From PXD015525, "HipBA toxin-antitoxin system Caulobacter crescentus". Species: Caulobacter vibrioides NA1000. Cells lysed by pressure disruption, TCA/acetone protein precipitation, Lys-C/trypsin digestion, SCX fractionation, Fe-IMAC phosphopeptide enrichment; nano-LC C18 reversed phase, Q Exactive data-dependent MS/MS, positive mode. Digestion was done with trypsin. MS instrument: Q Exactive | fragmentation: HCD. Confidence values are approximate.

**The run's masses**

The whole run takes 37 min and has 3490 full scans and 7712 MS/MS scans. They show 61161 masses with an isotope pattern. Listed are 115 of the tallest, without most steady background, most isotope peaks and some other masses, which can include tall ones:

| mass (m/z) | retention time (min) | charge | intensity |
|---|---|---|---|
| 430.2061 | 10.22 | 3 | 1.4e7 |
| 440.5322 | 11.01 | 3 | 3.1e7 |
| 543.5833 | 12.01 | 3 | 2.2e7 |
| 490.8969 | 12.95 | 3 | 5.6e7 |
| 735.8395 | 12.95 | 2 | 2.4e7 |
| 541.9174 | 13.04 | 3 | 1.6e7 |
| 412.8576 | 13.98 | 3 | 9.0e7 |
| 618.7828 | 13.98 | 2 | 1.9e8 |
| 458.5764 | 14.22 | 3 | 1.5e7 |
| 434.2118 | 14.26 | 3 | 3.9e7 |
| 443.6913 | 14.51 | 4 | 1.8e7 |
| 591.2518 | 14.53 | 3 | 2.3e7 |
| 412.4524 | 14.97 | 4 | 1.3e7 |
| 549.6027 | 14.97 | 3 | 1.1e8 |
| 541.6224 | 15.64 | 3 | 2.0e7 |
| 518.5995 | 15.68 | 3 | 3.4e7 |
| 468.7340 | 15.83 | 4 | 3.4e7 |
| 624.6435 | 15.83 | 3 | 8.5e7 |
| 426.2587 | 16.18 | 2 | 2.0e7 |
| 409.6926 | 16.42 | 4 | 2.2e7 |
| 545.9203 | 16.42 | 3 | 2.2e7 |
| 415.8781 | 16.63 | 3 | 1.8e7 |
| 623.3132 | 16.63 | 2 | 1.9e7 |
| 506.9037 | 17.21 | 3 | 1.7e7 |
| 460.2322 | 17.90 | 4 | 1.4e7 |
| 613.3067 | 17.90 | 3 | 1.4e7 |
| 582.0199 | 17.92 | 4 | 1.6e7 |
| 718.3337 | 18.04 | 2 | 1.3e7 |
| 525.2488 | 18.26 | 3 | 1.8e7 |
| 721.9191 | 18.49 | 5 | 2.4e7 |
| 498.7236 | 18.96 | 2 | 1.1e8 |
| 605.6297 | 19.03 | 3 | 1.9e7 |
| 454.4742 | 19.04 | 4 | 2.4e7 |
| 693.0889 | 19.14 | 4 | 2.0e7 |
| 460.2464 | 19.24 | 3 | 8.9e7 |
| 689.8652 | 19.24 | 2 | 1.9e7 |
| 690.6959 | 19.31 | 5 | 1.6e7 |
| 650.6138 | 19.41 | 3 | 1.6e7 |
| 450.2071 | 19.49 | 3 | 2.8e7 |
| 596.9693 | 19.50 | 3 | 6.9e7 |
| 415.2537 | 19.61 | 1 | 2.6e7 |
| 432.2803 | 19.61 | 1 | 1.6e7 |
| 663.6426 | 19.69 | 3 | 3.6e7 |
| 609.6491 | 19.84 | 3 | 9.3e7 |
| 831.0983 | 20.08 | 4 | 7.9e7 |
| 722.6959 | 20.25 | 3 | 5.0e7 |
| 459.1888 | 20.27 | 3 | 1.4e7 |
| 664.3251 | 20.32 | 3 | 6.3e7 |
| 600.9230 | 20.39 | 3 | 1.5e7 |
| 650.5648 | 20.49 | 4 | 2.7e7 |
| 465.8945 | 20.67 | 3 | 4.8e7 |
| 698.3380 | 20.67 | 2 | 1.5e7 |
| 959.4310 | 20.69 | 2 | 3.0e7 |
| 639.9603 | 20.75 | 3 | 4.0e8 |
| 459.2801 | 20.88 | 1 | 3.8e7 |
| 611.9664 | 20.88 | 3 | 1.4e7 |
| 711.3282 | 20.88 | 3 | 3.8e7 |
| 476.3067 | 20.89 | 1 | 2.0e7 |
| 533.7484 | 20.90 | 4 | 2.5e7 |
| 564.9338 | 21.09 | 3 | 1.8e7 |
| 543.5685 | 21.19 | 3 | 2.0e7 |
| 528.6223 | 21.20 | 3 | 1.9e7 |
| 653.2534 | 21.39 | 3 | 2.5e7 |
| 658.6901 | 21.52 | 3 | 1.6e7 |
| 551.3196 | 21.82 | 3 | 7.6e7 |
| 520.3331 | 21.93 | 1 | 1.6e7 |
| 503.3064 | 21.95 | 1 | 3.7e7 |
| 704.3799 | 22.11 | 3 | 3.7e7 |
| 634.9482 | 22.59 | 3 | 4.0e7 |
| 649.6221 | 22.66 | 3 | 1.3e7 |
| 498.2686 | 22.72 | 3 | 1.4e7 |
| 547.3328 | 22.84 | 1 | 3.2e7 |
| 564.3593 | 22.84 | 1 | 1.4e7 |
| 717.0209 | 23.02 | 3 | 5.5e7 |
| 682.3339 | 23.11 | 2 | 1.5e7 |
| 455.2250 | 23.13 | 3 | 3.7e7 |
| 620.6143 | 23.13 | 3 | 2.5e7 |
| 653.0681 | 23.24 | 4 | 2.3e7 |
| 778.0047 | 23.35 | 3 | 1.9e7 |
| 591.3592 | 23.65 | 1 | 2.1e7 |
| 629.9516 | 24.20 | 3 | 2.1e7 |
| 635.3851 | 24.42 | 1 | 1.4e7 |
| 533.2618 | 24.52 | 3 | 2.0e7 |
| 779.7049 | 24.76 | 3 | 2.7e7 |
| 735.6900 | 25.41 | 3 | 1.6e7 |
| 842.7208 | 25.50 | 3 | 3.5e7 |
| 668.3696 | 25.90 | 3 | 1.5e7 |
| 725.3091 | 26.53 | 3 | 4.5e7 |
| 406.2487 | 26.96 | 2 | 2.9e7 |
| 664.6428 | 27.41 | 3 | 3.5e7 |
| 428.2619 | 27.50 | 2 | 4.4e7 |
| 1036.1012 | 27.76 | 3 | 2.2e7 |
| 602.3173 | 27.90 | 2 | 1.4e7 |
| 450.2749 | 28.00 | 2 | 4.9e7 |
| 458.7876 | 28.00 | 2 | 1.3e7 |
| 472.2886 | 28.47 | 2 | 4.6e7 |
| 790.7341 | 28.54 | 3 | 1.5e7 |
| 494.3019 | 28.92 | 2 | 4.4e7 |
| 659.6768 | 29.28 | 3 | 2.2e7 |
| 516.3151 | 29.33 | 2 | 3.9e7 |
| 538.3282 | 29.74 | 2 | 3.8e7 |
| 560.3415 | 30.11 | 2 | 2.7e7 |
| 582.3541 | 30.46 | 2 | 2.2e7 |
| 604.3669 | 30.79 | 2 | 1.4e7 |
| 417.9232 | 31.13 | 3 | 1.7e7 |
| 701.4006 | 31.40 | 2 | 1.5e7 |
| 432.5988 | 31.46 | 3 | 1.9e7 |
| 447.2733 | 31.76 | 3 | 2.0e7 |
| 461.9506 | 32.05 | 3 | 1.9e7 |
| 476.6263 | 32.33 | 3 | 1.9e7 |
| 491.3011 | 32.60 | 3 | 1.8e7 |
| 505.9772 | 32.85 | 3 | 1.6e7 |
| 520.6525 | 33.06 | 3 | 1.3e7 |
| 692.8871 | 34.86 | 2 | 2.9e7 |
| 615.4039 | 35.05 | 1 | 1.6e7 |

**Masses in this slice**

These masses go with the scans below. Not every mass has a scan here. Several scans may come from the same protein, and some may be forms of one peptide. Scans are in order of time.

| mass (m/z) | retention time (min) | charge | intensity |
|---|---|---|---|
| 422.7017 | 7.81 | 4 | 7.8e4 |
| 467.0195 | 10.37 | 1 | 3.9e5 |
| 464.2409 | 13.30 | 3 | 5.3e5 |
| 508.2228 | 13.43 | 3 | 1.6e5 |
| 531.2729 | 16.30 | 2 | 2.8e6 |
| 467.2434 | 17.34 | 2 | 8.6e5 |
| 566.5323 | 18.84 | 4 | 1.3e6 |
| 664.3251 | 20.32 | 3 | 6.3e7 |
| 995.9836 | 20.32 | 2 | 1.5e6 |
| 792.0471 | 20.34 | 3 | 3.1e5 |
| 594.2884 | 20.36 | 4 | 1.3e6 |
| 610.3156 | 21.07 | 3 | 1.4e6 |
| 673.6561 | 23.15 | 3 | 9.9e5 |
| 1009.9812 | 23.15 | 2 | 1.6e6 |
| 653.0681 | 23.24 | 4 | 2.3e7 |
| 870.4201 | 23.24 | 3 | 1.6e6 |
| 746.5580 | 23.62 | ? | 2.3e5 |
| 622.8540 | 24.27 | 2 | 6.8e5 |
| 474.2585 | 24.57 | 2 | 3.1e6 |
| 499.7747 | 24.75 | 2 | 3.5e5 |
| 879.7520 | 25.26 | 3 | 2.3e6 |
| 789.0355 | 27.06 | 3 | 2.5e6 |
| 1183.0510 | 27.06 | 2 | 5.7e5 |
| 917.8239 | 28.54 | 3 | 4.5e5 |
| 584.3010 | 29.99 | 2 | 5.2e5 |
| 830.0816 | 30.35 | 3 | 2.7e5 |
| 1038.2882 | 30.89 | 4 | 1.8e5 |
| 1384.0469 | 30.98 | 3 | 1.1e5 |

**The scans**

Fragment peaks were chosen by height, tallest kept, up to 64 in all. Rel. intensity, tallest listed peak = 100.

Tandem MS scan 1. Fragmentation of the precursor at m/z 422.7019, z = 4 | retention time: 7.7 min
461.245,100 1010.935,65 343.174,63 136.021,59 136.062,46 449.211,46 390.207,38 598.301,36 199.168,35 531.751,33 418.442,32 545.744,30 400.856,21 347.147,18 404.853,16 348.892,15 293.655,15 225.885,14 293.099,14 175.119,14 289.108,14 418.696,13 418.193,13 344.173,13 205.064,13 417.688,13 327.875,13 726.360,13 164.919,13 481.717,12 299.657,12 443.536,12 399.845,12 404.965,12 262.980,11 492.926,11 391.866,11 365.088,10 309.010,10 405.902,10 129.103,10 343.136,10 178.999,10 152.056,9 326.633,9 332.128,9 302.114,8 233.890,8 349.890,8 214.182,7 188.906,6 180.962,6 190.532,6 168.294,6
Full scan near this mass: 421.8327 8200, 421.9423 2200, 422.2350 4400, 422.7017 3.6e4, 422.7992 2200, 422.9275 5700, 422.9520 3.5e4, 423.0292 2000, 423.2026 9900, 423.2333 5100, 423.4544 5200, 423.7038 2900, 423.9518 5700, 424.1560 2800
Peptide call: DQM(+15.99)ARCLQQHANTR (0.75)
Protein: Uncharacterized protein (CCNA_00438, A0A0H3C5W5), if the peptide is right
Fragment assignments: y1 = 175.119, y3 = 390.207, y4 = 461.245, y5 = 598.301, y5^2 = 299.657, y6 = 726.360, b7^2 = 417.688, b8^2 = 481.717, b9^2 = 545.744, precursor-H2O^4 = 418.193, precursor-NH3^4 = 418.442, precursor-NH3^4 iso1 = 418.696

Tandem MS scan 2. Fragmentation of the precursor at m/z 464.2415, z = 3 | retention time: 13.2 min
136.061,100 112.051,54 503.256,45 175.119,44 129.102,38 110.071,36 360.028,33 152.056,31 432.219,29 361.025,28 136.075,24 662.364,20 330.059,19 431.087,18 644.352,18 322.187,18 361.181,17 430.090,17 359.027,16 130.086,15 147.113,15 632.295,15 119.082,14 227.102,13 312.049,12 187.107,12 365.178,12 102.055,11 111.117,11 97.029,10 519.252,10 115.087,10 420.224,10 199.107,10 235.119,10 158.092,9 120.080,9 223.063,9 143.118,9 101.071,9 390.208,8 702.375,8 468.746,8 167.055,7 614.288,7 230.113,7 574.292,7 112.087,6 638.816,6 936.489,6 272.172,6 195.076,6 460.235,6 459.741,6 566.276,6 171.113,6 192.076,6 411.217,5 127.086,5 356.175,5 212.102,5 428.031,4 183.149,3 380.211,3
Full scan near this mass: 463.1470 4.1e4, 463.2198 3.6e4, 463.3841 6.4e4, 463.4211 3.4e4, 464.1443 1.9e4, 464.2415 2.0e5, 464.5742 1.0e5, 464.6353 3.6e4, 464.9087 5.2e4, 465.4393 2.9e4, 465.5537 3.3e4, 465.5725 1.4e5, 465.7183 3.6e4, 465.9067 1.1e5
Peptide call: LAHPVGSPEAAADR (0.99)
Protein: M28-family zinc peptidase (CCNA_02662, A0A0H3CB63)
Fragment assignments: y1 = 175.119, y3 = 361.181, y4 = 432.219, y5 = 503.256, y6 = 632.295, y7^2 = 365.178, b3 = 322.187, b7 = 662.364, b8^2 = 380.211, y1-NH3 = 158.092, y6-H2O = 614.288, y7-H2O^2 = 356.175, b7-H2O = 644.352, Imm-E = 102.055, Imm-H = 110.071, Imm-R-NH3 = 112.087

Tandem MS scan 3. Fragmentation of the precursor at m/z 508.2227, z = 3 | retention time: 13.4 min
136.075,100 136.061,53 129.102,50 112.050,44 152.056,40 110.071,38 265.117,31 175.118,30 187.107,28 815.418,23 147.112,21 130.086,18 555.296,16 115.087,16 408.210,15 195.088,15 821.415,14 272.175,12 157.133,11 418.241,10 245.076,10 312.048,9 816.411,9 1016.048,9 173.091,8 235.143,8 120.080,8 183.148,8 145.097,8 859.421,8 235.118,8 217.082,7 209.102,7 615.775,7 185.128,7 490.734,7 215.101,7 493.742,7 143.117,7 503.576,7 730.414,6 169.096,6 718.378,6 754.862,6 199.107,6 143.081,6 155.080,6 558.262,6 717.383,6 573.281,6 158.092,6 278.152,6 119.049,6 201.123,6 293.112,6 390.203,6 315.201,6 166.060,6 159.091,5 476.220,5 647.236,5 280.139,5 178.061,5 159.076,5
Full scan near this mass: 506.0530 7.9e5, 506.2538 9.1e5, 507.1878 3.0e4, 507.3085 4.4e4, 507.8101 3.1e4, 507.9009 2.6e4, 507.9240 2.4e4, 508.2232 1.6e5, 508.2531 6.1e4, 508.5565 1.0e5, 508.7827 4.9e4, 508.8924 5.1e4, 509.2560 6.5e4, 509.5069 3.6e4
Peptide call: YEDEGNPYHATAR (0.99)
Protein: Methylcrotonyl-CoA carboxylase carboxyl transferase subunit (CCNA_02252, A0A0H3CBL1)
Fragment assignments: y1 = 175.118, y4 = 418.241, y5 = 555.296, y5^2 = 278.152, y7 = 815.418, y7^2 = 408.210, y9^2 = 493.742, y10^2 = 558.262, y11^2 = 615.775, b2 = 293.112, y1-NH3 = 158.092, a2 = 265.117, Imm-H = 110.071, Imm-Y = 136.075

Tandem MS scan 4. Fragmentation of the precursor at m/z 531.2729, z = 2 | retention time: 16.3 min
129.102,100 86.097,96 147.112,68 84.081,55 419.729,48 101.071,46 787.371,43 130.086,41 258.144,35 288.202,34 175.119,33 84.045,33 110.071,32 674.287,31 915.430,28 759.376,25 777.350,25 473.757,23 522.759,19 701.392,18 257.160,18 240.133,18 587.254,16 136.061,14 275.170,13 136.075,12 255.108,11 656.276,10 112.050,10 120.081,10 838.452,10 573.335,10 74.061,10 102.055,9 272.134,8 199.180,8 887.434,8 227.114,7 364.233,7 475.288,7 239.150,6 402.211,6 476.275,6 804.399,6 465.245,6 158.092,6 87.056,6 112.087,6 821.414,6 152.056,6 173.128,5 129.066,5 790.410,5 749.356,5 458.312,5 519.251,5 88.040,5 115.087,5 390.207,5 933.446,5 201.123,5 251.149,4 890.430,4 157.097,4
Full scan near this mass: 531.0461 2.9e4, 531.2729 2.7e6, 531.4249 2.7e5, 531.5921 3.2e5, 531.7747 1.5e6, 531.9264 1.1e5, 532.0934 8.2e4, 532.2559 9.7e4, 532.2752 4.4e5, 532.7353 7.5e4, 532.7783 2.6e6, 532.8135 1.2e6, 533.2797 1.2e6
Peptide call: DRWESLQK (0.99)
Protein: M28-family zinc peptidase (CCNA_02662, A0A0H3CB63)
Fragment assignments: y1 = 147.112, y2 = 275.170, y4 = 475.288, y6 = 790.410, y7^2 = 473.757, b2 = 272.134, b4 = 587.254, b5 = 674.287, b6 = 787.371, b7 = 915.430, y1-H2O = 129.102, y1-NH3 = 130.086, y2-H2O = 257.160, y2-NH3 = 258.144, y7-NH3^2 = 465.245, b2-NH3 = 255.108, b5-H2O = 656.276, a1 = 88.040, a6 = 759.376, a7 = 887.434, precursor-NH3^2 = 522.759, Imm-E-H2O = 84.045, Imm-K-NH3 = 84.081, Imm-L/I = 86.097, Imm-Q = 101.071, Imm-E = 102.055, Imm-R-NH3 = 112.087

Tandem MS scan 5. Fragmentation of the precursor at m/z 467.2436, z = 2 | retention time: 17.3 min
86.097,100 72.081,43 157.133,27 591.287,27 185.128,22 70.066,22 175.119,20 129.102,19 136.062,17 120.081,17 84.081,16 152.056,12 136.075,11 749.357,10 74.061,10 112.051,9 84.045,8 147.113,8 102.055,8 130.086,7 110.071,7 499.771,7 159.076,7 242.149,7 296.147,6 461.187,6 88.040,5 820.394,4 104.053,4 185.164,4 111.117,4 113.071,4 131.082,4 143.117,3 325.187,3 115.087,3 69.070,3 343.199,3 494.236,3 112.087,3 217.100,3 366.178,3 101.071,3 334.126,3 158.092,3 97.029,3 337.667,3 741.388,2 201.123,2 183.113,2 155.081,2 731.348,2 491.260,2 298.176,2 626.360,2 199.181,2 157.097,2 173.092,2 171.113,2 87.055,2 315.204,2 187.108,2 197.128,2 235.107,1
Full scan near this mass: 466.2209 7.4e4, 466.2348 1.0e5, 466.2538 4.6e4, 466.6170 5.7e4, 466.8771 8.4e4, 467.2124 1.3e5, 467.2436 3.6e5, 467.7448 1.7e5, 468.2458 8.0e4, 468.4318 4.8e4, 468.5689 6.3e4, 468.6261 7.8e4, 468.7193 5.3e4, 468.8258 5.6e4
Peptide call: LAGTPGFDR (0.99)
Protein: M28-family zinc peptidase (CCNA_02662, A0A0H3CB63)
Fragment assignments: y1 = 175.119, y4 = 494.236, y5 = 591.287, y5^2 = 296.147, y7 = 749.357, y8 = 820.394, b2 = 185.128, b3 = 242.149, b4 = 343.199, y1-NH3 = 158.092, y6-H2O^2 = 337.667, y7-H2O = 731.348, y7-H2O^2 = 366.178, b4-H2O = 325.187, a2 = 157.133, a4 = 315.204, int GT-CO = 131.082, int PG = 155.081, int GT = 159.076, Imm-P = 70.066, Imm-T = 74.061, Imm-L/I = 86.097, Imm-D = 88.040, Imm-R-NH3 = 112.087, Imm-F = 120.081

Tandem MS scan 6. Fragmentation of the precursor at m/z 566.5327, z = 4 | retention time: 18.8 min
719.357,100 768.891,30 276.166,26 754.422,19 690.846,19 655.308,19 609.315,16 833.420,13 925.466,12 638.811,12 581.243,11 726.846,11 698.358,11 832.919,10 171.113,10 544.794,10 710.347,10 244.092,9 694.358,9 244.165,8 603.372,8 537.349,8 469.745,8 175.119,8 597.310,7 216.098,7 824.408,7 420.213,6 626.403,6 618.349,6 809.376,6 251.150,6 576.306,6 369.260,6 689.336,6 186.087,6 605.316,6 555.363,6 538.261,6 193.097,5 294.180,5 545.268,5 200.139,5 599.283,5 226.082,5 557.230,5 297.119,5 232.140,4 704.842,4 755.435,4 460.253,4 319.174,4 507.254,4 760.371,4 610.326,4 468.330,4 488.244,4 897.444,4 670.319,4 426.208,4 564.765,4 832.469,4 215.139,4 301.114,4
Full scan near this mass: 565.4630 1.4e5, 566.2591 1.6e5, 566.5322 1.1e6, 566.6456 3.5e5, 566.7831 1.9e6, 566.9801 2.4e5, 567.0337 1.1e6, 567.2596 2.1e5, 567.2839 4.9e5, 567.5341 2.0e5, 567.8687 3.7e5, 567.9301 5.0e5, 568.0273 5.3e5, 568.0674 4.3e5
Peptide call: GLNEGQQVGYELEQDRRSGK (0.99)
Protein: Cold shock protein (cspC, D9HP82)
Fragment assignments: y5 = 603.372, y9^2 = 544.794, y10^2 = 609.315, y11^2 = 690.846, y12^2 = 719.357, y13^2 = 768.891, y14^2 = 832.919, y16^2 = 925.466, b2 = 171.113, b6 = 599.283, y12-H2O^2 = 710.347, y13-NH3^2 = 760.371, y14-NH3^2 = 824.408, b8-NH3 = 809.376, int GQ = 186.087, int NE-CO = 216.098, int NE-H2O = 226.082, int NE = 244.092, int NEG = 301.114, y14^2 iso1 = 833.420

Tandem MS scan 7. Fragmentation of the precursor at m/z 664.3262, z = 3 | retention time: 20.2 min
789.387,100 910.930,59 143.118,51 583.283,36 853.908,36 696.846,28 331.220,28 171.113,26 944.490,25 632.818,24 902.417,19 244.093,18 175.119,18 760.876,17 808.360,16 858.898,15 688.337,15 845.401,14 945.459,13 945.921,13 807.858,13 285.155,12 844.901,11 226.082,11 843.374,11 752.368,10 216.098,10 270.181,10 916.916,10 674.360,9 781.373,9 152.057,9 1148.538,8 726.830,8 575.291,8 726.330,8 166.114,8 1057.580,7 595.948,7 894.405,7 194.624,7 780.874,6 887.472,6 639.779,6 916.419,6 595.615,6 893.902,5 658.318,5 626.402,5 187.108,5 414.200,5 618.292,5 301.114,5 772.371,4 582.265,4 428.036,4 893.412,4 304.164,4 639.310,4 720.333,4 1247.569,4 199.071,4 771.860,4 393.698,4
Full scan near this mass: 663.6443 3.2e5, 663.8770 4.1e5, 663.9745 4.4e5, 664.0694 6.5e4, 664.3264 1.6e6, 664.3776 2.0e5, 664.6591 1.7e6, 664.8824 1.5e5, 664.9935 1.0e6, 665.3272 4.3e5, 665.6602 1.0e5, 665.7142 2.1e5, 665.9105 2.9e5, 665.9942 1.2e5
Compared with scan 6, this peptide measures about 272.14 Da lighter. Recurring here: scan 6's b2. Moved by the same mass, divided by the ion's charge: scan 6's y5 to 331.220 (y2 here), y12^2 to 583.283 (y9^2 here), y13^2 to 632.818 (y10^2 here), y14^2 to 696.846 (y11^2 here), y16^2 to 789.387 (y13^2 here).
Peptide call: GLNEGQQVGYELEQDRR (0.99)
Protein: Cold shock protein (cspC, D9HP82)
Fragment assignments: y1 = 175.119, y2 = 331.220, y2^2 = 166.114, y9^2 = 583.283, y10^2 = 632.818, y11^2 = 696.846, y12^2 = 760.876, y13^2 = 789.387, y14^2 = 853.908, y15^2 = 910.930, b2 = 171.113, b3 = 285.155, b4 = 414.200, y9-NH3 = 1148.538, y11-NH3^2 = 688.337, y12-NH3^2 = 752.368, y13-NH3^2 = 780.874, y14-H2O^2 = 844.901, y14-NH3^2 = 845.401, y15-NH3^2 = 902.417, a2 = 143.118, precursor-H2O^3 = 658.318, int NE-CO = 216.098, int NE-H2O = 226.082, int NE = 244.093, int NEG = 301.114, y13-NH3^2 iso1 = 781.373
Probable co-eluting peptide: VAVLGGGVVGSNAAR (2+), giving b3 = 270.181, y6 = 575.291, y7 = 674.360, y10 = 887.472, y11 = 944.490, y12 = 1057.580

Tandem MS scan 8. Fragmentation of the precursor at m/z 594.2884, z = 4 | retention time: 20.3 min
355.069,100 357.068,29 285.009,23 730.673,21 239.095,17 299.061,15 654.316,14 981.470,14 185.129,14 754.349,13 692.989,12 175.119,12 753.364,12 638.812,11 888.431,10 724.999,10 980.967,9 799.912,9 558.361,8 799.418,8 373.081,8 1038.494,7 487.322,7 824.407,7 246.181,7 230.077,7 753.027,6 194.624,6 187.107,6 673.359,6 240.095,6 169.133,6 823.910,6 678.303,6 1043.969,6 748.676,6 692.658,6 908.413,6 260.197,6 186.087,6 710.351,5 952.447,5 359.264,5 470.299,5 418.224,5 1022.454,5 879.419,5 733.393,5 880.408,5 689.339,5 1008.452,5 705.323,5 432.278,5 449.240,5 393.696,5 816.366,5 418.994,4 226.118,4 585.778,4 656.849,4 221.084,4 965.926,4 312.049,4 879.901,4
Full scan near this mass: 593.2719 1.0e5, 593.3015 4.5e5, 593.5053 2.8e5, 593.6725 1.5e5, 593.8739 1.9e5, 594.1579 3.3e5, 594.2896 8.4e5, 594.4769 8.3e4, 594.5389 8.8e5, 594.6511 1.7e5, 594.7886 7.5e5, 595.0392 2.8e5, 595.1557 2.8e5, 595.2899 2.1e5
Peptide call: LANDGQEWDEREVERDTALK (0.99)
Protein: Type I restriction-modification system restriction subunit (CCNA_00659, A0A0H3C5A5)
Fragment assignments: y2 = 260.197, y4 = 432.278, y11^2 = 673.359, y11^3 = 449.240, y13^2 = 823.910, y14^2 = 888.431, y16^2 = 980.967, y16^3 = 654.316, y17^2 = 1038.494, y17^3 = 692.658, y18^3 = 730.673, y19^3 = 754.349, b2 = 185.129, b17^2 = 1022.454, y14-H2O^2 = 879.419, y17^3 iso1 = 692.989, y13^2 iso1 = 824.407, y16^2 iso1 = 981.470

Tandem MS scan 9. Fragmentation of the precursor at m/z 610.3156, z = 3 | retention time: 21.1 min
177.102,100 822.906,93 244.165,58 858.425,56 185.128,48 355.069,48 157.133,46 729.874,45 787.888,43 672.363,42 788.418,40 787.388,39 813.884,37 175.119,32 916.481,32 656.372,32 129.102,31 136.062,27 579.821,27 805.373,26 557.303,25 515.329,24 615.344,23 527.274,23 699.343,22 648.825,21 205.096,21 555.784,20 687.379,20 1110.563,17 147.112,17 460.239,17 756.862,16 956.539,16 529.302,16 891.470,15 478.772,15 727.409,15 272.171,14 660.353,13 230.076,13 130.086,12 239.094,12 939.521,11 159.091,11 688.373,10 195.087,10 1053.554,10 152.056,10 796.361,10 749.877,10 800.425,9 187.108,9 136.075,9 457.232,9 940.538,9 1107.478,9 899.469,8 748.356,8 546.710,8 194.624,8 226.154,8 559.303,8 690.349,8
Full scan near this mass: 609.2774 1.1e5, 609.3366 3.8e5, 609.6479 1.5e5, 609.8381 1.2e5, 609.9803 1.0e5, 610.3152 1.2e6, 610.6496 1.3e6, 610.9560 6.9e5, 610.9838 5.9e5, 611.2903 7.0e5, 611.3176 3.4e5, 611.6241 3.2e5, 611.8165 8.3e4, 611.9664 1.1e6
Peptide call: IAADDNATTPALTGWRR (0.99)
Protein: Ribonuclease D (rnd, A0A0H3CAA2)
Fragment assignments: y1 = 175.119, y8 = 956.539, y8^2 = 478.772, y9^2 = 529.302, y10^2 = 579.821, y11^2 = 615.344, y12^2 = 672.363, y13^2 = 729.874, y14^2 = 787.388, y15^2 = 822.906, y16^2 = 858.425, b2 = 185.128, y8-NH3 = 939.521, a2 = 157.133, Imm-W = 159.091, y14^2 iso1 = 787.888
Probable co-eluting peptide: GFNDTWGHQTGDQVIR (3+), giving b2 = 205.096, y4 = 515.329, y6 = 687.379, y8 = 916.481, y10 = 1110.563

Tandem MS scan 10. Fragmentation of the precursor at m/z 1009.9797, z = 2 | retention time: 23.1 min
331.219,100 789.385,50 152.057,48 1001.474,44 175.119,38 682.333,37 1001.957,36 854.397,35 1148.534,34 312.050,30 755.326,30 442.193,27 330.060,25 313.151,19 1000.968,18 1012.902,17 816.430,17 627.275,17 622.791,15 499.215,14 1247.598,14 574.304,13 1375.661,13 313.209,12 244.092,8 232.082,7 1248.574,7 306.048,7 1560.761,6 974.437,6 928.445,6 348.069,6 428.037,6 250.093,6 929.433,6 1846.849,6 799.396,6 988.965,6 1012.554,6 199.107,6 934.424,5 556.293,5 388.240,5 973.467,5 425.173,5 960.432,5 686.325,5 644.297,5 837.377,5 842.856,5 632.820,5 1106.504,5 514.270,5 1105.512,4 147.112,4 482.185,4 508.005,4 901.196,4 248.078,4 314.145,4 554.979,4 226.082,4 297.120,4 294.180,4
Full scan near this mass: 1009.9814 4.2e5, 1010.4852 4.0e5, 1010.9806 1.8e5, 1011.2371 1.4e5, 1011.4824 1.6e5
Compared with scan 7, this peptide measures about 27.99 Da heavier. Shared peaks include scan 7's y1, y2, y10^2 and y13^2. Shifted by that mass: scan 7's b2 to 199.107, b3 to 313.151, b4 to 442.193.
Peptide call: (+27.99)-GLNEGQQVGYELEQDRR (0.90)
Protein: Cold shock protein (cspC, D9HP82)
Fragment assignments: y1 = 175.119, y2 = 331.219, y4 = 574.304, y6 = 816.430, y10^2 = 632.820, y13^2 = 789.385, b2 = 199.107, b3 = 313.151, b4 = 442.193, b5 = 499.215, b6 = 627.275, b7 = 755.326, b8 = 854.397, y2-H2O = 313.209, y4-H2O = 556.293, y5-NH3 = 686.325, y6-NH3 = 799.396, y7-NH3 = 928.445, y9-NH3 = 1148.534, y10-NH3 = 1247.598, y11-NH3 = 1375.661, b5-NH3 = 482.185, b8-NH3 = 837.377, precursor-H2O^2 = 1000.968, precursor-NH3^2 = 1001.474, int NE-H2O = 226.082, int NE = 244.092, int GQQ = 314.145

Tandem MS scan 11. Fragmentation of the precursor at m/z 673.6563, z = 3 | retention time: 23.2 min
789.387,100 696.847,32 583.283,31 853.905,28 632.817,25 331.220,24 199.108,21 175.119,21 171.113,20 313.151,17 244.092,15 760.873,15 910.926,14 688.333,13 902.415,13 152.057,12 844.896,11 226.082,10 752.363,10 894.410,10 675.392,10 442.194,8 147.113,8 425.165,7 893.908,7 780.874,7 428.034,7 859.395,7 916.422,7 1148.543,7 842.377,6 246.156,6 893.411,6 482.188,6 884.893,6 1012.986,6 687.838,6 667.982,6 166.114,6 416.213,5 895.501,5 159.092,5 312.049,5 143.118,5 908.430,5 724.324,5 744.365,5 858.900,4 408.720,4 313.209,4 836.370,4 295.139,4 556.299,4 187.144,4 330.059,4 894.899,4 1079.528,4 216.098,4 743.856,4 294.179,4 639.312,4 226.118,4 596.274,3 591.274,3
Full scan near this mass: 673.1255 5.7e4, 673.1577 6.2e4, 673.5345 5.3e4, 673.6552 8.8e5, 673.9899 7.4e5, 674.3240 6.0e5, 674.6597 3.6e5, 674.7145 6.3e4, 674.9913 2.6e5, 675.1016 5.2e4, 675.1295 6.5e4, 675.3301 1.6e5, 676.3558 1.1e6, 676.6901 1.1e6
Same neutral mass as scan 10, in a different charge state and at about the same time. Recurring here: scan 10's b2, b3, b4, y1, y2, y10^2 and y13^2.
Peptide call: (+27.99)-GLNEGQQVGYELEQDRR (0.85)
Protein: Cold shock protein (cspC, D9HP82)
Fragment assignments: y1 = 175.119, y2 = 331.220, y2^2 = 166.114, y6^2 = 408.720, y9^2 = 583.283, y10^2 = 632.817, y11^2 = 696.847, y12^2 = 760.873, y13^2 = 789.387, y14^2 = 853.905, y15^2 = 910.926, b2 = 199.108, b3 = 313.151, b4 = 442.194, y2-H2O = 313.209, y4-H2O = 556.299, y9-NH3 = 1148.543, y11-H2O^2 = 687.838, y11-NH3^2 = 688.333, y12-NH3^2 = 752.363, y13-NH3^2 = 780.874, y14-H2O^2 = 844.896, y15-NH3^2 = 902.415, b3-H2O = 295.139, b4-NH3 = 425.165, b5-NH3 = 482.188, b9-H2O = 893.411, a2 = 171.113, precursor-NH3^3 = 667.982, int NE-CO = 216.098, int NE-H2O = 226.082, int NE = 244.092

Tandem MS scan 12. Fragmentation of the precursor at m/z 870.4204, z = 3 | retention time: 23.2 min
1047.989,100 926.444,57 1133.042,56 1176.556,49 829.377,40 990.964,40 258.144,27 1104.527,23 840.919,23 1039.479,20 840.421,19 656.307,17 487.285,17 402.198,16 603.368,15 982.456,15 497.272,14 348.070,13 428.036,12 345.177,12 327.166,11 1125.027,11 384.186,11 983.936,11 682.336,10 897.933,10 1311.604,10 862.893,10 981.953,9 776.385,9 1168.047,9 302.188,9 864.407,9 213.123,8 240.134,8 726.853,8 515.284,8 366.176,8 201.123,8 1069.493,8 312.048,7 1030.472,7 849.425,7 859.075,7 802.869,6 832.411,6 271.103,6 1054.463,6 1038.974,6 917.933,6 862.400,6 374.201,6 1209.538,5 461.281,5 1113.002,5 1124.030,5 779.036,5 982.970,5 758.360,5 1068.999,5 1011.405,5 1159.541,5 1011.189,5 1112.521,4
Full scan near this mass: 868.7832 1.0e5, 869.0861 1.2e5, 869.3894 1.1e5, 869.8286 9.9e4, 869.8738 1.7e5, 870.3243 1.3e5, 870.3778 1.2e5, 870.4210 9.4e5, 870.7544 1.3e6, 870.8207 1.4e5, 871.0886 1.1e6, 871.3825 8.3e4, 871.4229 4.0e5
Peptide call: SGLSGLNEGDQVAYELEEDRRSGK (0.90)
Protein: Cold shock protein (cspC, D9HP82)
Fragment assignments: y5 = 603.368, y5^2 = 302.188, y12^2 = 726.853, y13^2 = 776.385, y14^2 = 840.421, y15^2 = 897.933, y16^2 = 926.444, y17^2 = 990.964, y18^2 = 1047.989, y19^2 = 1104.527, y20^2 = 1133.042, y21^2 = 1176.556, b3 = 258.144, b4 = 345.177, b5 = 402.198, b6 = 515.284, b8 = 758.360, y11-H2O^2 = 682.336, y16-NH3^2 = 917.933, y17-H2O^2 = 981.953, y17-NH3^2 = 982.456, y18-H2O^2 = 1038.974, y18-NH3^2 = 1039.479, y20-H2O^2 = 1124.030, y21-NH3^2 = 1168.047, b3-H2O = 240.134, b4-H2O = 327.166, b5-H2O = 384.186, b6-H2O = 497.272, a5 = 374.201, a6 = 487.285, precursor-H2O^3 = 864.407, int LS = 201.123, y14^2 iso1 = 840.919

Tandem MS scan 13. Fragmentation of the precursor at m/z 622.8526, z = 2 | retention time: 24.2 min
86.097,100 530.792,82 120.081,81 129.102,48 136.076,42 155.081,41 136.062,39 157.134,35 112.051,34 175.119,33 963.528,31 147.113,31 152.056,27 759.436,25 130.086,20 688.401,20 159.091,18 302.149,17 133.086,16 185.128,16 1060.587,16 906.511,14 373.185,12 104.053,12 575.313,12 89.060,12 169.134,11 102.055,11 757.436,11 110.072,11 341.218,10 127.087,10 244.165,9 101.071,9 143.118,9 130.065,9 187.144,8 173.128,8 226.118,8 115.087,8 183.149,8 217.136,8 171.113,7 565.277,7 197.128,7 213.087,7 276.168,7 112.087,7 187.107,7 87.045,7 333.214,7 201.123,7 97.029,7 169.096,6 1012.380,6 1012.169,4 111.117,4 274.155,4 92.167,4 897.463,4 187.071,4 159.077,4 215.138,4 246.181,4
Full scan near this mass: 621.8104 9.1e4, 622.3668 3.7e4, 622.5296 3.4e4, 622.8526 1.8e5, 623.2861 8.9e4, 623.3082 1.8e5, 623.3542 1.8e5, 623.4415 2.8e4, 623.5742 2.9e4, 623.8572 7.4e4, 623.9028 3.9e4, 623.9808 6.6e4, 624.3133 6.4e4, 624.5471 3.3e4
Peptide call: ALPGFALNQSVK (0.99)
Protein: M28-family zinc peptidase (CCNA_02662, A0A0H3CB63)
Fragment assignments: y1 = 147.113, y2 = 246.181, y3 = 333.214, y5 = 575.313, y6 = 688.401, y7 = 759.436, y8 = 906.511, y9 = 963.528, y10 = 1060.587, y10^2 = 530.792, b2 = 185.128, y1-H2O = 129.102, y1-NH3 = 130.086, a2 = 157.134, int PG-CO = 127.087, int PG = 155.081, int SV-H2O = 169.096, int SV = 187.107, int PGF = 302.149, int PGFA = 373.185, Imm-L/I = 86.097, Imm-Q = 101.071, Imm-F = 120.081

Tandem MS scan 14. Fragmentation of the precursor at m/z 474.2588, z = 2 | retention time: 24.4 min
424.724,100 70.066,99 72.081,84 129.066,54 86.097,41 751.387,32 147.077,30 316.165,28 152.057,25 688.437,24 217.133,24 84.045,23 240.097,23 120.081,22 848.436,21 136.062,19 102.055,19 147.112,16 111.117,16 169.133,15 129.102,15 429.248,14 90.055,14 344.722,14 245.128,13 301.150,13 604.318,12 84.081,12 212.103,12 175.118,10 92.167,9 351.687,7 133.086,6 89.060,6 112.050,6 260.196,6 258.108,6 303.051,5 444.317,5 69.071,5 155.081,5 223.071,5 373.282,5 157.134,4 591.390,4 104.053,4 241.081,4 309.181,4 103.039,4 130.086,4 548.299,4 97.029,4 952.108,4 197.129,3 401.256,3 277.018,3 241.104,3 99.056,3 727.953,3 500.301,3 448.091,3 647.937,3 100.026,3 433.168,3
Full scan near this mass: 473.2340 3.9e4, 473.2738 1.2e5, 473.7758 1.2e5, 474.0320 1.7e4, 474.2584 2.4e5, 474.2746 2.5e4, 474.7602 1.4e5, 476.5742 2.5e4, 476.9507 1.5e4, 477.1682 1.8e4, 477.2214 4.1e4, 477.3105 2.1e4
Peptide call: VPFRFPGGA (0.99)
Protein: Uncharacterized protein (CCNA_00438, A0A0H3C5W5)
Fragment assignments: y1 = 90.055, y2 = 147.077, y4 = 301.150, y6 = 604.318, y7 = 751.387, y8 = 848.436, y8^2 = 424.724, b2 = 197.129, b4 = 500.301, y2-H2O = 129.066, a2 = 169.133, int PG = 155.081, int PGG = 212.103, int PF-CO = 217.133, int PF = 245.128, int PFRF = 548.299, Imm-P = 70.066, Imm-V = 72.081, Imm-F = 120.081

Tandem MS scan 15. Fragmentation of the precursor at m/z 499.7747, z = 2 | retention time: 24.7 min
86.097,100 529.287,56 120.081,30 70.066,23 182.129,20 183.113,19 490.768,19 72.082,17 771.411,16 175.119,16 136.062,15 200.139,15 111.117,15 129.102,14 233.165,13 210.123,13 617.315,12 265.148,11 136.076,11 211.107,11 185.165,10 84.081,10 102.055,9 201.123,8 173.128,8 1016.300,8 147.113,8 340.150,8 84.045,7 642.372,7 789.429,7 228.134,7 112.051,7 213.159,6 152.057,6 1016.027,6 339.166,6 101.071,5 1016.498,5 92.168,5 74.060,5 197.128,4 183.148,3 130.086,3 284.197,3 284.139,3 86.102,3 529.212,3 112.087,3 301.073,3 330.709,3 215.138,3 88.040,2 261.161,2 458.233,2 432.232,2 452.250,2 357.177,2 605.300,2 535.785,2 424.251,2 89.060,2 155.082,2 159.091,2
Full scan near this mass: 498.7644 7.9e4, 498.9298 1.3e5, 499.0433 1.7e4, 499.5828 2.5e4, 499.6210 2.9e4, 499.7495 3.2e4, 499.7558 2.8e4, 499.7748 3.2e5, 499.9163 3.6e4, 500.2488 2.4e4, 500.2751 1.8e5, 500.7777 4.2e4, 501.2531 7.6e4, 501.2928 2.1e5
Peptide call: QVEIPWAR (0.99)
Protein: M28-family zinc peptidase (CCNA_02662, A0A0H3CB63)
Fragment assignments: y1 = 175.119, y3 = 432.232, y4 = 529.287, y4^2 = 265.148, y5 = 642.372, y6 = 771.411, b2 = 228.134, b3 = 357.177, b2-H2O = 210.123, b2-NH3 = 211.107, b3-H2O = 339.166, b3-NH3 = 340.150, b4-H2O = 452.250, a1 = 101.071, a2 = 200.139, precursor-H2O^2 = 490.768, int PW = 284.139, Imm-P = 70.066, Imm-V = 72.082, Imm-E-H2O = 84.045, Imm-L/I = 86.097, Imm-E = 102.055, Imm-R-NH3 = 112.087, Imm-W = 159.091

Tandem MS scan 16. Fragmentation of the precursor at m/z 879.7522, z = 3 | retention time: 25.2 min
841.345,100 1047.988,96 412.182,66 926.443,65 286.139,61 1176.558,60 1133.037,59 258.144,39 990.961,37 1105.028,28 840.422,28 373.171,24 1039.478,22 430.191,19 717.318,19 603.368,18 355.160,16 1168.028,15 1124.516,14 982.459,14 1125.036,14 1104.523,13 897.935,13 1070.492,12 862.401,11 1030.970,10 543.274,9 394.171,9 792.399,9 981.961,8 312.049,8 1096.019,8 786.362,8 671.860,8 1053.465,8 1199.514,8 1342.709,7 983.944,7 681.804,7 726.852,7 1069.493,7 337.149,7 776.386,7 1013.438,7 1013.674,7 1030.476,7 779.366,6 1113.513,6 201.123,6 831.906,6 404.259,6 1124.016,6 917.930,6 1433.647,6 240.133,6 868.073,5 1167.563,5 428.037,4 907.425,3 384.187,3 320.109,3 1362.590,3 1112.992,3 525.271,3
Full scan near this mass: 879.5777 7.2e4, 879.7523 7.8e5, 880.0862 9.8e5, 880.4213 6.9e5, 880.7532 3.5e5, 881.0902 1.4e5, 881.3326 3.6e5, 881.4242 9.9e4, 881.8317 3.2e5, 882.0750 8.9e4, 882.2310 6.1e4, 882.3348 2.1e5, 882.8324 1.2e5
Peptide call: (+27.99)-SGLSGLNEGDQVAYELEEDRRSGK (0.40)
Protein: Cold shock protein (cspC, D9HP82), if the peptide is right
Fragment assignments: y5 = 603.368, y12^2 = 726.852, y13^2 = 776.386, y14^2 = 840.422, y15^2 = 897.935, y16^2 = 926.443, y17^2 = 990.961, y18^2 = 1047.988, y19^2 = 1104.523, y20^2 = 1133.037, y21^2 = 1176.558, b3 = 286.139, b4 = 373.171, b5 = 430.191, b6 = 543.274, b8 = 786.362, y14-NH3^2 = 831.906, y16-NH3^2 = 917.930, y17-H2O^2 = 981.961, y17-NH3^2 = 982.459, y18-NH3^2 = 1039.478, y19-NH3^2 = 1096.019, y20-H2O^2 = 1124.016, y20-NH3^2 = 1124.516, y21-H2O^2 = 1167.563, y21-NH3^2 = 1168.028, b4-H2O = 355.160, b5-H2O = 412.182, b6-H2O = 525.271, a3 = 258.144, int LS = 201.123, y19^2 iso1 = 1105.028

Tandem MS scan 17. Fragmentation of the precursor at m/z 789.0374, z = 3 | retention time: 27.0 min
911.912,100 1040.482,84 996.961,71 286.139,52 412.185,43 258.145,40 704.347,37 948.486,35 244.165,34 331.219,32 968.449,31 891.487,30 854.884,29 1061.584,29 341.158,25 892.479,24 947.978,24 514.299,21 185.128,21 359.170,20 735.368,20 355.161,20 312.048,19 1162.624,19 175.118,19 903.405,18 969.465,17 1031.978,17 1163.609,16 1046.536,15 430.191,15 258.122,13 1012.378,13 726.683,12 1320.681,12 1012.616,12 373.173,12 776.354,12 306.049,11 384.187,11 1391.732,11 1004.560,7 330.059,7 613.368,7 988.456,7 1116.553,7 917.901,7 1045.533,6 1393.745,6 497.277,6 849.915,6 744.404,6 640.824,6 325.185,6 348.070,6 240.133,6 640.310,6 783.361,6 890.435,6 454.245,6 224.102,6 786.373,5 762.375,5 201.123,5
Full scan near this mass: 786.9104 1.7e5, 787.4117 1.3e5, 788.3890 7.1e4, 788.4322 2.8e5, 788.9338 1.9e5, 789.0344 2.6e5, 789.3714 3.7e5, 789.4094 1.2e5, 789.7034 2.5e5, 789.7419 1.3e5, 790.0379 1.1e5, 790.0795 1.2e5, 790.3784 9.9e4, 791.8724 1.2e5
Peptide call: (+27.99)-SGLSGLNEGDQVAYELEEDRR (0.85)
Protein: Cold shock protein (cspC, D9HP82)
Fragment assignments: y1 = 175.118, y2 = 331.219, y10^2 = 640.310, y11^2 = 704.347, y14^2 = 854.884, y15^2 = 911.912, y16^2 = 968.449, y17^2 = 996.961, y18^2 = 1040.482, b3 = 286.139, b4 = 373.173, b5 = 430.191, b8 = 786.373, y15-NH3^2 = 903.405, y17-NH3^2 = 988.456, y18-NH3^2 = 1031.978, b4-H2O = 355.161, b5-H2O = 412.185, a3 = 258.145, precursor-NH3^3 = 783.361, int LS = 201.123

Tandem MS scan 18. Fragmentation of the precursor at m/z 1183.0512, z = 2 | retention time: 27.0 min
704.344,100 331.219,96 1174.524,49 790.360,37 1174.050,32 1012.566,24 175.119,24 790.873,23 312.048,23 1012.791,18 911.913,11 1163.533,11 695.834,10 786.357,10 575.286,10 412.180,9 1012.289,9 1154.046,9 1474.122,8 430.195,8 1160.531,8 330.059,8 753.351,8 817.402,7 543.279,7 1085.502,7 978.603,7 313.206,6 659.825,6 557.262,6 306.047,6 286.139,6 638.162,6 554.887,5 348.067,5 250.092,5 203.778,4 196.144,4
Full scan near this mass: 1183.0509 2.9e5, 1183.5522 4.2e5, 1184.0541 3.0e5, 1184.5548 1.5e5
Peptide call: (+27.99)-SGLSGLNEGDQVAYELEEDRR (0.40)
Protein: Cold shock protein (cspC, D9HP82), if the peptide is right
Fragment assignments: y1 = 175.119, y2 = 331.219, y4 = 575.286, y5 = 704.344, y6 = 817.402, y13^2 = 790.360, y15^2 = 911.913, b3 = 286.139, b5 = 430.195, b6 = 543.279, b8 = 786.357, y2-H2O = 313.206, y9-NH3 = 1163.533, y11-NH3^2 = 695.834, y12-NH3^2 = 753.351, b5-H2O = 412.180, precursor-H2O^2 = 1174.050, precursor-NH3^2 = 1174.524

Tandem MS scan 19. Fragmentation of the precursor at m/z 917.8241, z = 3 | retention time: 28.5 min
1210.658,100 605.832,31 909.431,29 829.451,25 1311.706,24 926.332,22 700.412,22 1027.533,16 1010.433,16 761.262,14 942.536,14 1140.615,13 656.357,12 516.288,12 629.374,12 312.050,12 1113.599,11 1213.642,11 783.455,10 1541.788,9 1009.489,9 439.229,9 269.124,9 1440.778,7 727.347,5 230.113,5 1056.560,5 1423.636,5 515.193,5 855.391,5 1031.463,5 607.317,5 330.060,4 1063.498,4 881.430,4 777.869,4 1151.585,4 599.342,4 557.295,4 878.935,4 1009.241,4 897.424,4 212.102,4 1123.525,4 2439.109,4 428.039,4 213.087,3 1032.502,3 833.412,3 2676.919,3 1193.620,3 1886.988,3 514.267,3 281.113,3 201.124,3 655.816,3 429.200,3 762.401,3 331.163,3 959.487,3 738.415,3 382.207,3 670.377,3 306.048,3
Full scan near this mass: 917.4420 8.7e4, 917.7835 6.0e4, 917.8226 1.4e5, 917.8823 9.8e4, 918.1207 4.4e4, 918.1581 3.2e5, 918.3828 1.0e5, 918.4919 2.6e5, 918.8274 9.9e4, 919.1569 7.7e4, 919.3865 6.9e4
Peptide call: ILKDEAIDELATQTPGNLEALNNLR (0.99)
Protein: Ribonuclease D (rnd, A0A0H3CAA2)
Fragment assignments: y4 = 516.288, y5 = 629.374, y6 = 700.412, y7 = 829.451, y8 = 942.536, y10 = 1113.599, y10^2 = 557.295, y11 = 1210.658, y11^2 = 605.832, y12 = 1311.706, y12^2 = 656.357, b5 = 599.342, b6 = 670.377, b7 = 783.455, b9 = 1027.533, b9^2 = 514.267, b10 = 1140.615, b13 = 1440.778, b14 = 1541.788, b14-H2O^2 = 762.401, int TQ-H2O = 212.102, int TQ = 230.113, int PGN = 269.124, int TQT = 331.163, int PGNL = 382.207, int DEAI = 429.200

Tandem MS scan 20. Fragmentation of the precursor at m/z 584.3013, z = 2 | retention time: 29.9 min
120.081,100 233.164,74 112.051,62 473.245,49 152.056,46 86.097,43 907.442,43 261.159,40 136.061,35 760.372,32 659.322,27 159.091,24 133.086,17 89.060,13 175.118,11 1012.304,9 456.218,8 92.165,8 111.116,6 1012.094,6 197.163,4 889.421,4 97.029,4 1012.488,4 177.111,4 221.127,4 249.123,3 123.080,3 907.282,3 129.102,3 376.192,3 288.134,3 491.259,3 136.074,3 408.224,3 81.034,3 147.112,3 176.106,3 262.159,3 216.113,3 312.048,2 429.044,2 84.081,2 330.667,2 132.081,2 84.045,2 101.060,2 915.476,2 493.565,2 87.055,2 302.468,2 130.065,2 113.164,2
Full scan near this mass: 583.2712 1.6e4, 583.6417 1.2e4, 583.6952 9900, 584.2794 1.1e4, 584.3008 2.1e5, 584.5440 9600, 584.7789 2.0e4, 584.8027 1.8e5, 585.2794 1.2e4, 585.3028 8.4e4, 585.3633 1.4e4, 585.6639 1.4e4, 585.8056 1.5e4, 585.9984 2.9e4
Peptide call: FLFTWPNSR (0.99)
Protein: Methylcrotonyl-CoA carboxylase carboxyl transferase subunit (CCNA_02252, A0A0H3CBL1)
Fragment assignments: y1 = 175.118, y3 = 376.192, y4 = 473.245, y5 = 659.322, y6 = 760.372, y7 = 907.442, b2 = 261.159, b3 = 408.224, y4-NH3 = 456.218, b4-H2O = 491.259, b7-NH3 = 889.421, a2 = 233.164, int FT-CO = 221.127, int FT = 249.123, int TW = 288.134, Imm-L/I = 86.097, Imm-N = 87.055, Imm-F = 120.081, Imm-W = 159.091

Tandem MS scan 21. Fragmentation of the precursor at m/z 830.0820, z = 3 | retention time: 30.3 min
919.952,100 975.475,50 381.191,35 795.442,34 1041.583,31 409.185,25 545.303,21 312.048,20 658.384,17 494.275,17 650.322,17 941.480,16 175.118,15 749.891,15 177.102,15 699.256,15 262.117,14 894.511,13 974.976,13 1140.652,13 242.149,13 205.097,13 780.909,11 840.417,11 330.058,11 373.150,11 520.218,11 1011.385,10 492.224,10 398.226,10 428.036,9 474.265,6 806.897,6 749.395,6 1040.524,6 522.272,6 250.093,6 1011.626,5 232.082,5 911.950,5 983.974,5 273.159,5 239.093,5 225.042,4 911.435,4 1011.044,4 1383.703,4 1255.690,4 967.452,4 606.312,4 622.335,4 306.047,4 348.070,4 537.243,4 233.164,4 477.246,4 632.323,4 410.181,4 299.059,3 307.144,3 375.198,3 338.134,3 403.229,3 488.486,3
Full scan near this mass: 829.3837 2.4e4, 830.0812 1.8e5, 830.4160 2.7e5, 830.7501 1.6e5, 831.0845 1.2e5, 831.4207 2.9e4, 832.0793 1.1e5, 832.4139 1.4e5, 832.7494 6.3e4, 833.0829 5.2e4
Peptide call: GFGFIQPEDGGQDVFVHIAAVER (0.99)
Protein: Cold shock protein (cspC, D9HP82)
Fragment assignments: y1 = 175.118, y3 = 403.229, y4 = 474.265, y5 = 545.303, y5^2 = 273.159, y6 = 658.384, y7 = 795.442, y7^2 = 398.226, y8 = 894.511, y9 = 1041.583, y10 = 1140.652, y11 = 1255.690, y14^2 = 749.395, y15^2 = 806.897, y17^2 = 919.952, y18^2 = 983.974, y19^2 = 1040.524, b2 = 205.097, b3 = 262.117, b4 = 409.185, b5 = 522.272, b6 = 650.322, y17-NH3^2 = 911.435, y18-H2O^2 = 974.976, y18-NH3^2 = 975.475, b6-H2O = 632.323, a2 = 177.102, a4 = 381.191, a5 = 494.275, a6 = 622.335, int IQ = 242.149

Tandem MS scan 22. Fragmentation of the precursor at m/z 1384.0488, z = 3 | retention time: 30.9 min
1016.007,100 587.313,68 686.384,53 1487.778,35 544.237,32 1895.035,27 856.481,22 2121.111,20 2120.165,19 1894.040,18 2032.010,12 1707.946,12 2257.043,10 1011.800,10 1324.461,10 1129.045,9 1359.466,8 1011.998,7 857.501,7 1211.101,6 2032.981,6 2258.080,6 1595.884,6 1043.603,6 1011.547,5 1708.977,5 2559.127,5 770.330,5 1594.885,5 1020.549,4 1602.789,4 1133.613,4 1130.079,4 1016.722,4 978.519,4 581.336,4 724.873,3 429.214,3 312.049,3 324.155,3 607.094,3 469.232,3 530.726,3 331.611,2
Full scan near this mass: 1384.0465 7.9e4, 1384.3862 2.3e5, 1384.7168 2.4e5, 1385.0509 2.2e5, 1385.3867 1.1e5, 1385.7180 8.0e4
Peptide call: SIVANLNTTKPDQLVLADPEPPAYDPEELYGIVPTDVR (0.90)
Protein: Methylcrotonyl-CoA carboxylase carboxyl transferase subunit (CCNA_02252, A0A0H3CBL1)
Fragment assignments: y5 = 587.313, y6 = 686.384, y8 = 856.481, y13 = 1487.778, y14 = 1602.789, y18^2 = 1016.007, y20^2 = 1129.045, y37^2 = 2032.010, b15 = 1594.885, b16 = 1707.946, b18 = 1894.040, b20 = 2120.165, b6-NH3 = 581.336, int PEP = 324.155, int PPAY = 429.214, int PEEL = 469.232, int PPAYD = 544.237, b15 iso1 = 1595.884, b18 iso1 = 1895.035

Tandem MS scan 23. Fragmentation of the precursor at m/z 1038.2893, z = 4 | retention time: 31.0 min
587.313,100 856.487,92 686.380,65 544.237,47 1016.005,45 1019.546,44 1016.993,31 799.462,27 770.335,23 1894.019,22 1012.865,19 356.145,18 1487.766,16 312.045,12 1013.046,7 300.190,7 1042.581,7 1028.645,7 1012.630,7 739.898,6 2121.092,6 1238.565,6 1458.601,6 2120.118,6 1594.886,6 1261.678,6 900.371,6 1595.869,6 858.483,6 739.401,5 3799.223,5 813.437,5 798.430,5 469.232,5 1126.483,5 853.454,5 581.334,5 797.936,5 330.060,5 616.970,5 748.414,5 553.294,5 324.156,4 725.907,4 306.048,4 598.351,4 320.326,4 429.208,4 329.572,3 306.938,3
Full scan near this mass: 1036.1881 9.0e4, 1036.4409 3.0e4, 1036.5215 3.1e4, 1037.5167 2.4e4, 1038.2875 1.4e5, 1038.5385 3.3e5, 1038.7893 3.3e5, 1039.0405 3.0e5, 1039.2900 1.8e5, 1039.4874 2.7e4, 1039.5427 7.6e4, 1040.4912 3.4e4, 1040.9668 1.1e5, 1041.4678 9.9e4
Same neutral mass as scan 22, in a different charge state and at about the same time. Shared peaks include that scan's b15, b18, y5, y6, y8, y13 and y18^2.
Peptide call: SIVANLNTTKPDQLVLADPEPPAYDPEELYGIVPTDVR (0.90)
Protein: Methylcrotonyl-CoA carboxylase carboxyl transferase subunit (CCNA_02252, A0A0H3CBL1)
Fragment assignments: y5 = 587.313, y6 = 686.380, y7 = 799.462, y8 = 856.487, y9 = 1019.546, y11 = 1261.678, y13 = 1487.766, y18^2 = 1016.005, b3 = 300.190, b6 = 598.351, b8 = 813.437, b10 = 1042.581, b14^2 = 748.414, b15 = 1594.886, b15^2 = 797.936, b18 = 1894.019, b20 = 2120.118, b6-NH3 = 581.334, b14-H2O^2 = 739.401, b14-NH3^2 = 739.898, int PEP = 324.156, int PEE = 356.145, int PPAY = 429.208, int PPAYD = 544.237, int PDQLV = 553.294

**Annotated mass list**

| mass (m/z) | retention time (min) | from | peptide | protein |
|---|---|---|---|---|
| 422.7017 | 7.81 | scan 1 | DQM(+15.99)ARCLQQHANTR (uncertain) | Uncharacterized protein (A0A0H3C5W5), if the peptide is right |
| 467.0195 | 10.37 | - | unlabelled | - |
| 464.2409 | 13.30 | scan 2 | LAHPVGSPEAAADR | M28-family zinc peptidase (A0A0H3CB63) |
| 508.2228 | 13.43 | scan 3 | YEDEGNPYHATAR | Methylcrotonyl-CoA carboxylase carboxyl transferase subunit (A0A0H3CBL1) |
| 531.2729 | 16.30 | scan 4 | DRWESLQK | M28-family zinc peptidase (A0A0H3CB63) |
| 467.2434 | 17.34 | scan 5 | LAGTPGFDR | M28-family zinc peptidase (A0A0H3CB63) |
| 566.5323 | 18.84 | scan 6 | GLNEGQQVGYELEQDRRSGK | cspC |
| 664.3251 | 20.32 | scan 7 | GLNEGQQVGYELEQDRR | cspC |
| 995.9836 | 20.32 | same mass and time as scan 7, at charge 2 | GLNEGQQVGYELEQDRR | cspC |
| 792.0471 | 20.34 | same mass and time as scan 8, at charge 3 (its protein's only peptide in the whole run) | LANDGQEWDEREVERDTALK | Type I restriction-modification system restriction subunit (A0A0H3C5A5) (rests on one peptide) |
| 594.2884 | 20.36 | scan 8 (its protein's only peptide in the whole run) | LANDGQEWDEREVERDTALK | Type I restriction-modification system restriction subunit (A0A0H3C5A5) (rests on one peptide) |
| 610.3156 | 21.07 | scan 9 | IAADDNATTPALTGWRR | rnd |
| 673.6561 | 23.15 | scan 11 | (+27.99)-GLNEGQQVGYELEQDRR | cspC |
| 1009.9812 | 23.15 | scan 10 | (+27.99)-GLNEGQQVGYELEQDRR | cspC |
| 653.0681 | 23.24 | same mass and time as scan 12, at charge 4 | SGLSGLNEGDQVAYELEEDRRSGK | cspC |
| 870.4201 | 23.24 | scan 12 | SGLSGLNEGDQVAYELEEDRRSGK | cspC |
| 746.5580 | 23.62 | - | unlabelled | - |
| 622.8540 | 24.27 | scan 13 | ALPGFALNQSVK | M28-family zinc peptidase (A0A0H3CB63) |
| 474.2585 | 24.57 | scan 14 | VPFRFPGGA | Uncharacterized protein (A0A0H3C5W5) |
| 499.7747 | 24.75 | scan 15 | QVEIPWAR | M28-family zinc peptidase (A0A0H3CB63) |
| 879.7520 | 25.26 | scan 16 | (+27.99)-SGLSGLNEGDQVAYELEEDRRSGK (only a guess) | cspC, if the peptide is right |
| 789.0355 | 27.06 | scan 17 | (+27.99)-SGLSGLNEGDQVAYELEEDRR | cspC |
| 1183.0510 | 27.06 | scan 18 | (+27.99)-SGLSGLNEGDQVAYELEEDRR (only a guess) | cspC, if the peptide is right |
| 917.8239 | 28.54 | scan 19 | ILKDEAIDELATQTPGNLEALNNLR | rnd |
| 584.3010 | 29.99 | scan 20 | FLFTWPNSR | Methylcrotonyl-CoA carboxylase carboxyl transferase subunit (A0A0H3CBL1) |
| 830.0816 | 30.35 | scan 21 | GFGFIQPEDGGQDVFVHIAAVER | cspC |
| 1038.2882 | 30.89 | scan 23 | SIVANLNTTKPDQLVLADPEPPAYDPEELYGIVPTDVR | Methylcrotonyl-CoA carboxylase carboxyl transferase subunit (A0A0H3CBL1) |
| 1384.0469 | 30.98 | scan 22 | SIVANLNTTKPDQLVLADPEPPAYDPEELYGIVPTDVR | Methylcrotonyl-CoA carboxylase carboxyl transferase subunit (A0A0H3CBL1) |

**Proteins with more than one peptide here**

- Scans 2, 4, 5, 13 and 15: 5 peptides of M28-family zinc peptidase (CCNA_02662, A0A0H3CB63). These scans cover residues 51-59, 181-188, 202-209, 266-277 and 462-475 of its 534 residues.
- Scans 3, 20, 22 and 23: 3 peptides of Methylcrotonyl-CoA carboxylase carboxyl transferase subunit (CCNA_02252, A0A0H3CBL1). These scans cover residues 261-298, 433-441 and 480-492 of its 530 residues.
- Scans 6, 7, 10, 11, 12, 17 and 21: 5 peptides of Cold shock protein (cspC, D9HP82). These scans cover residues 14-60 and 148-167 of its 176 residues. Scans 16 and 18 may belong here too.
- Scans 9 and 19: 2 peptides of Ribonuclease D (rnd, A0A0H3CAA2). These scans cover residues 235-259 and 337-353 of its 389 residues.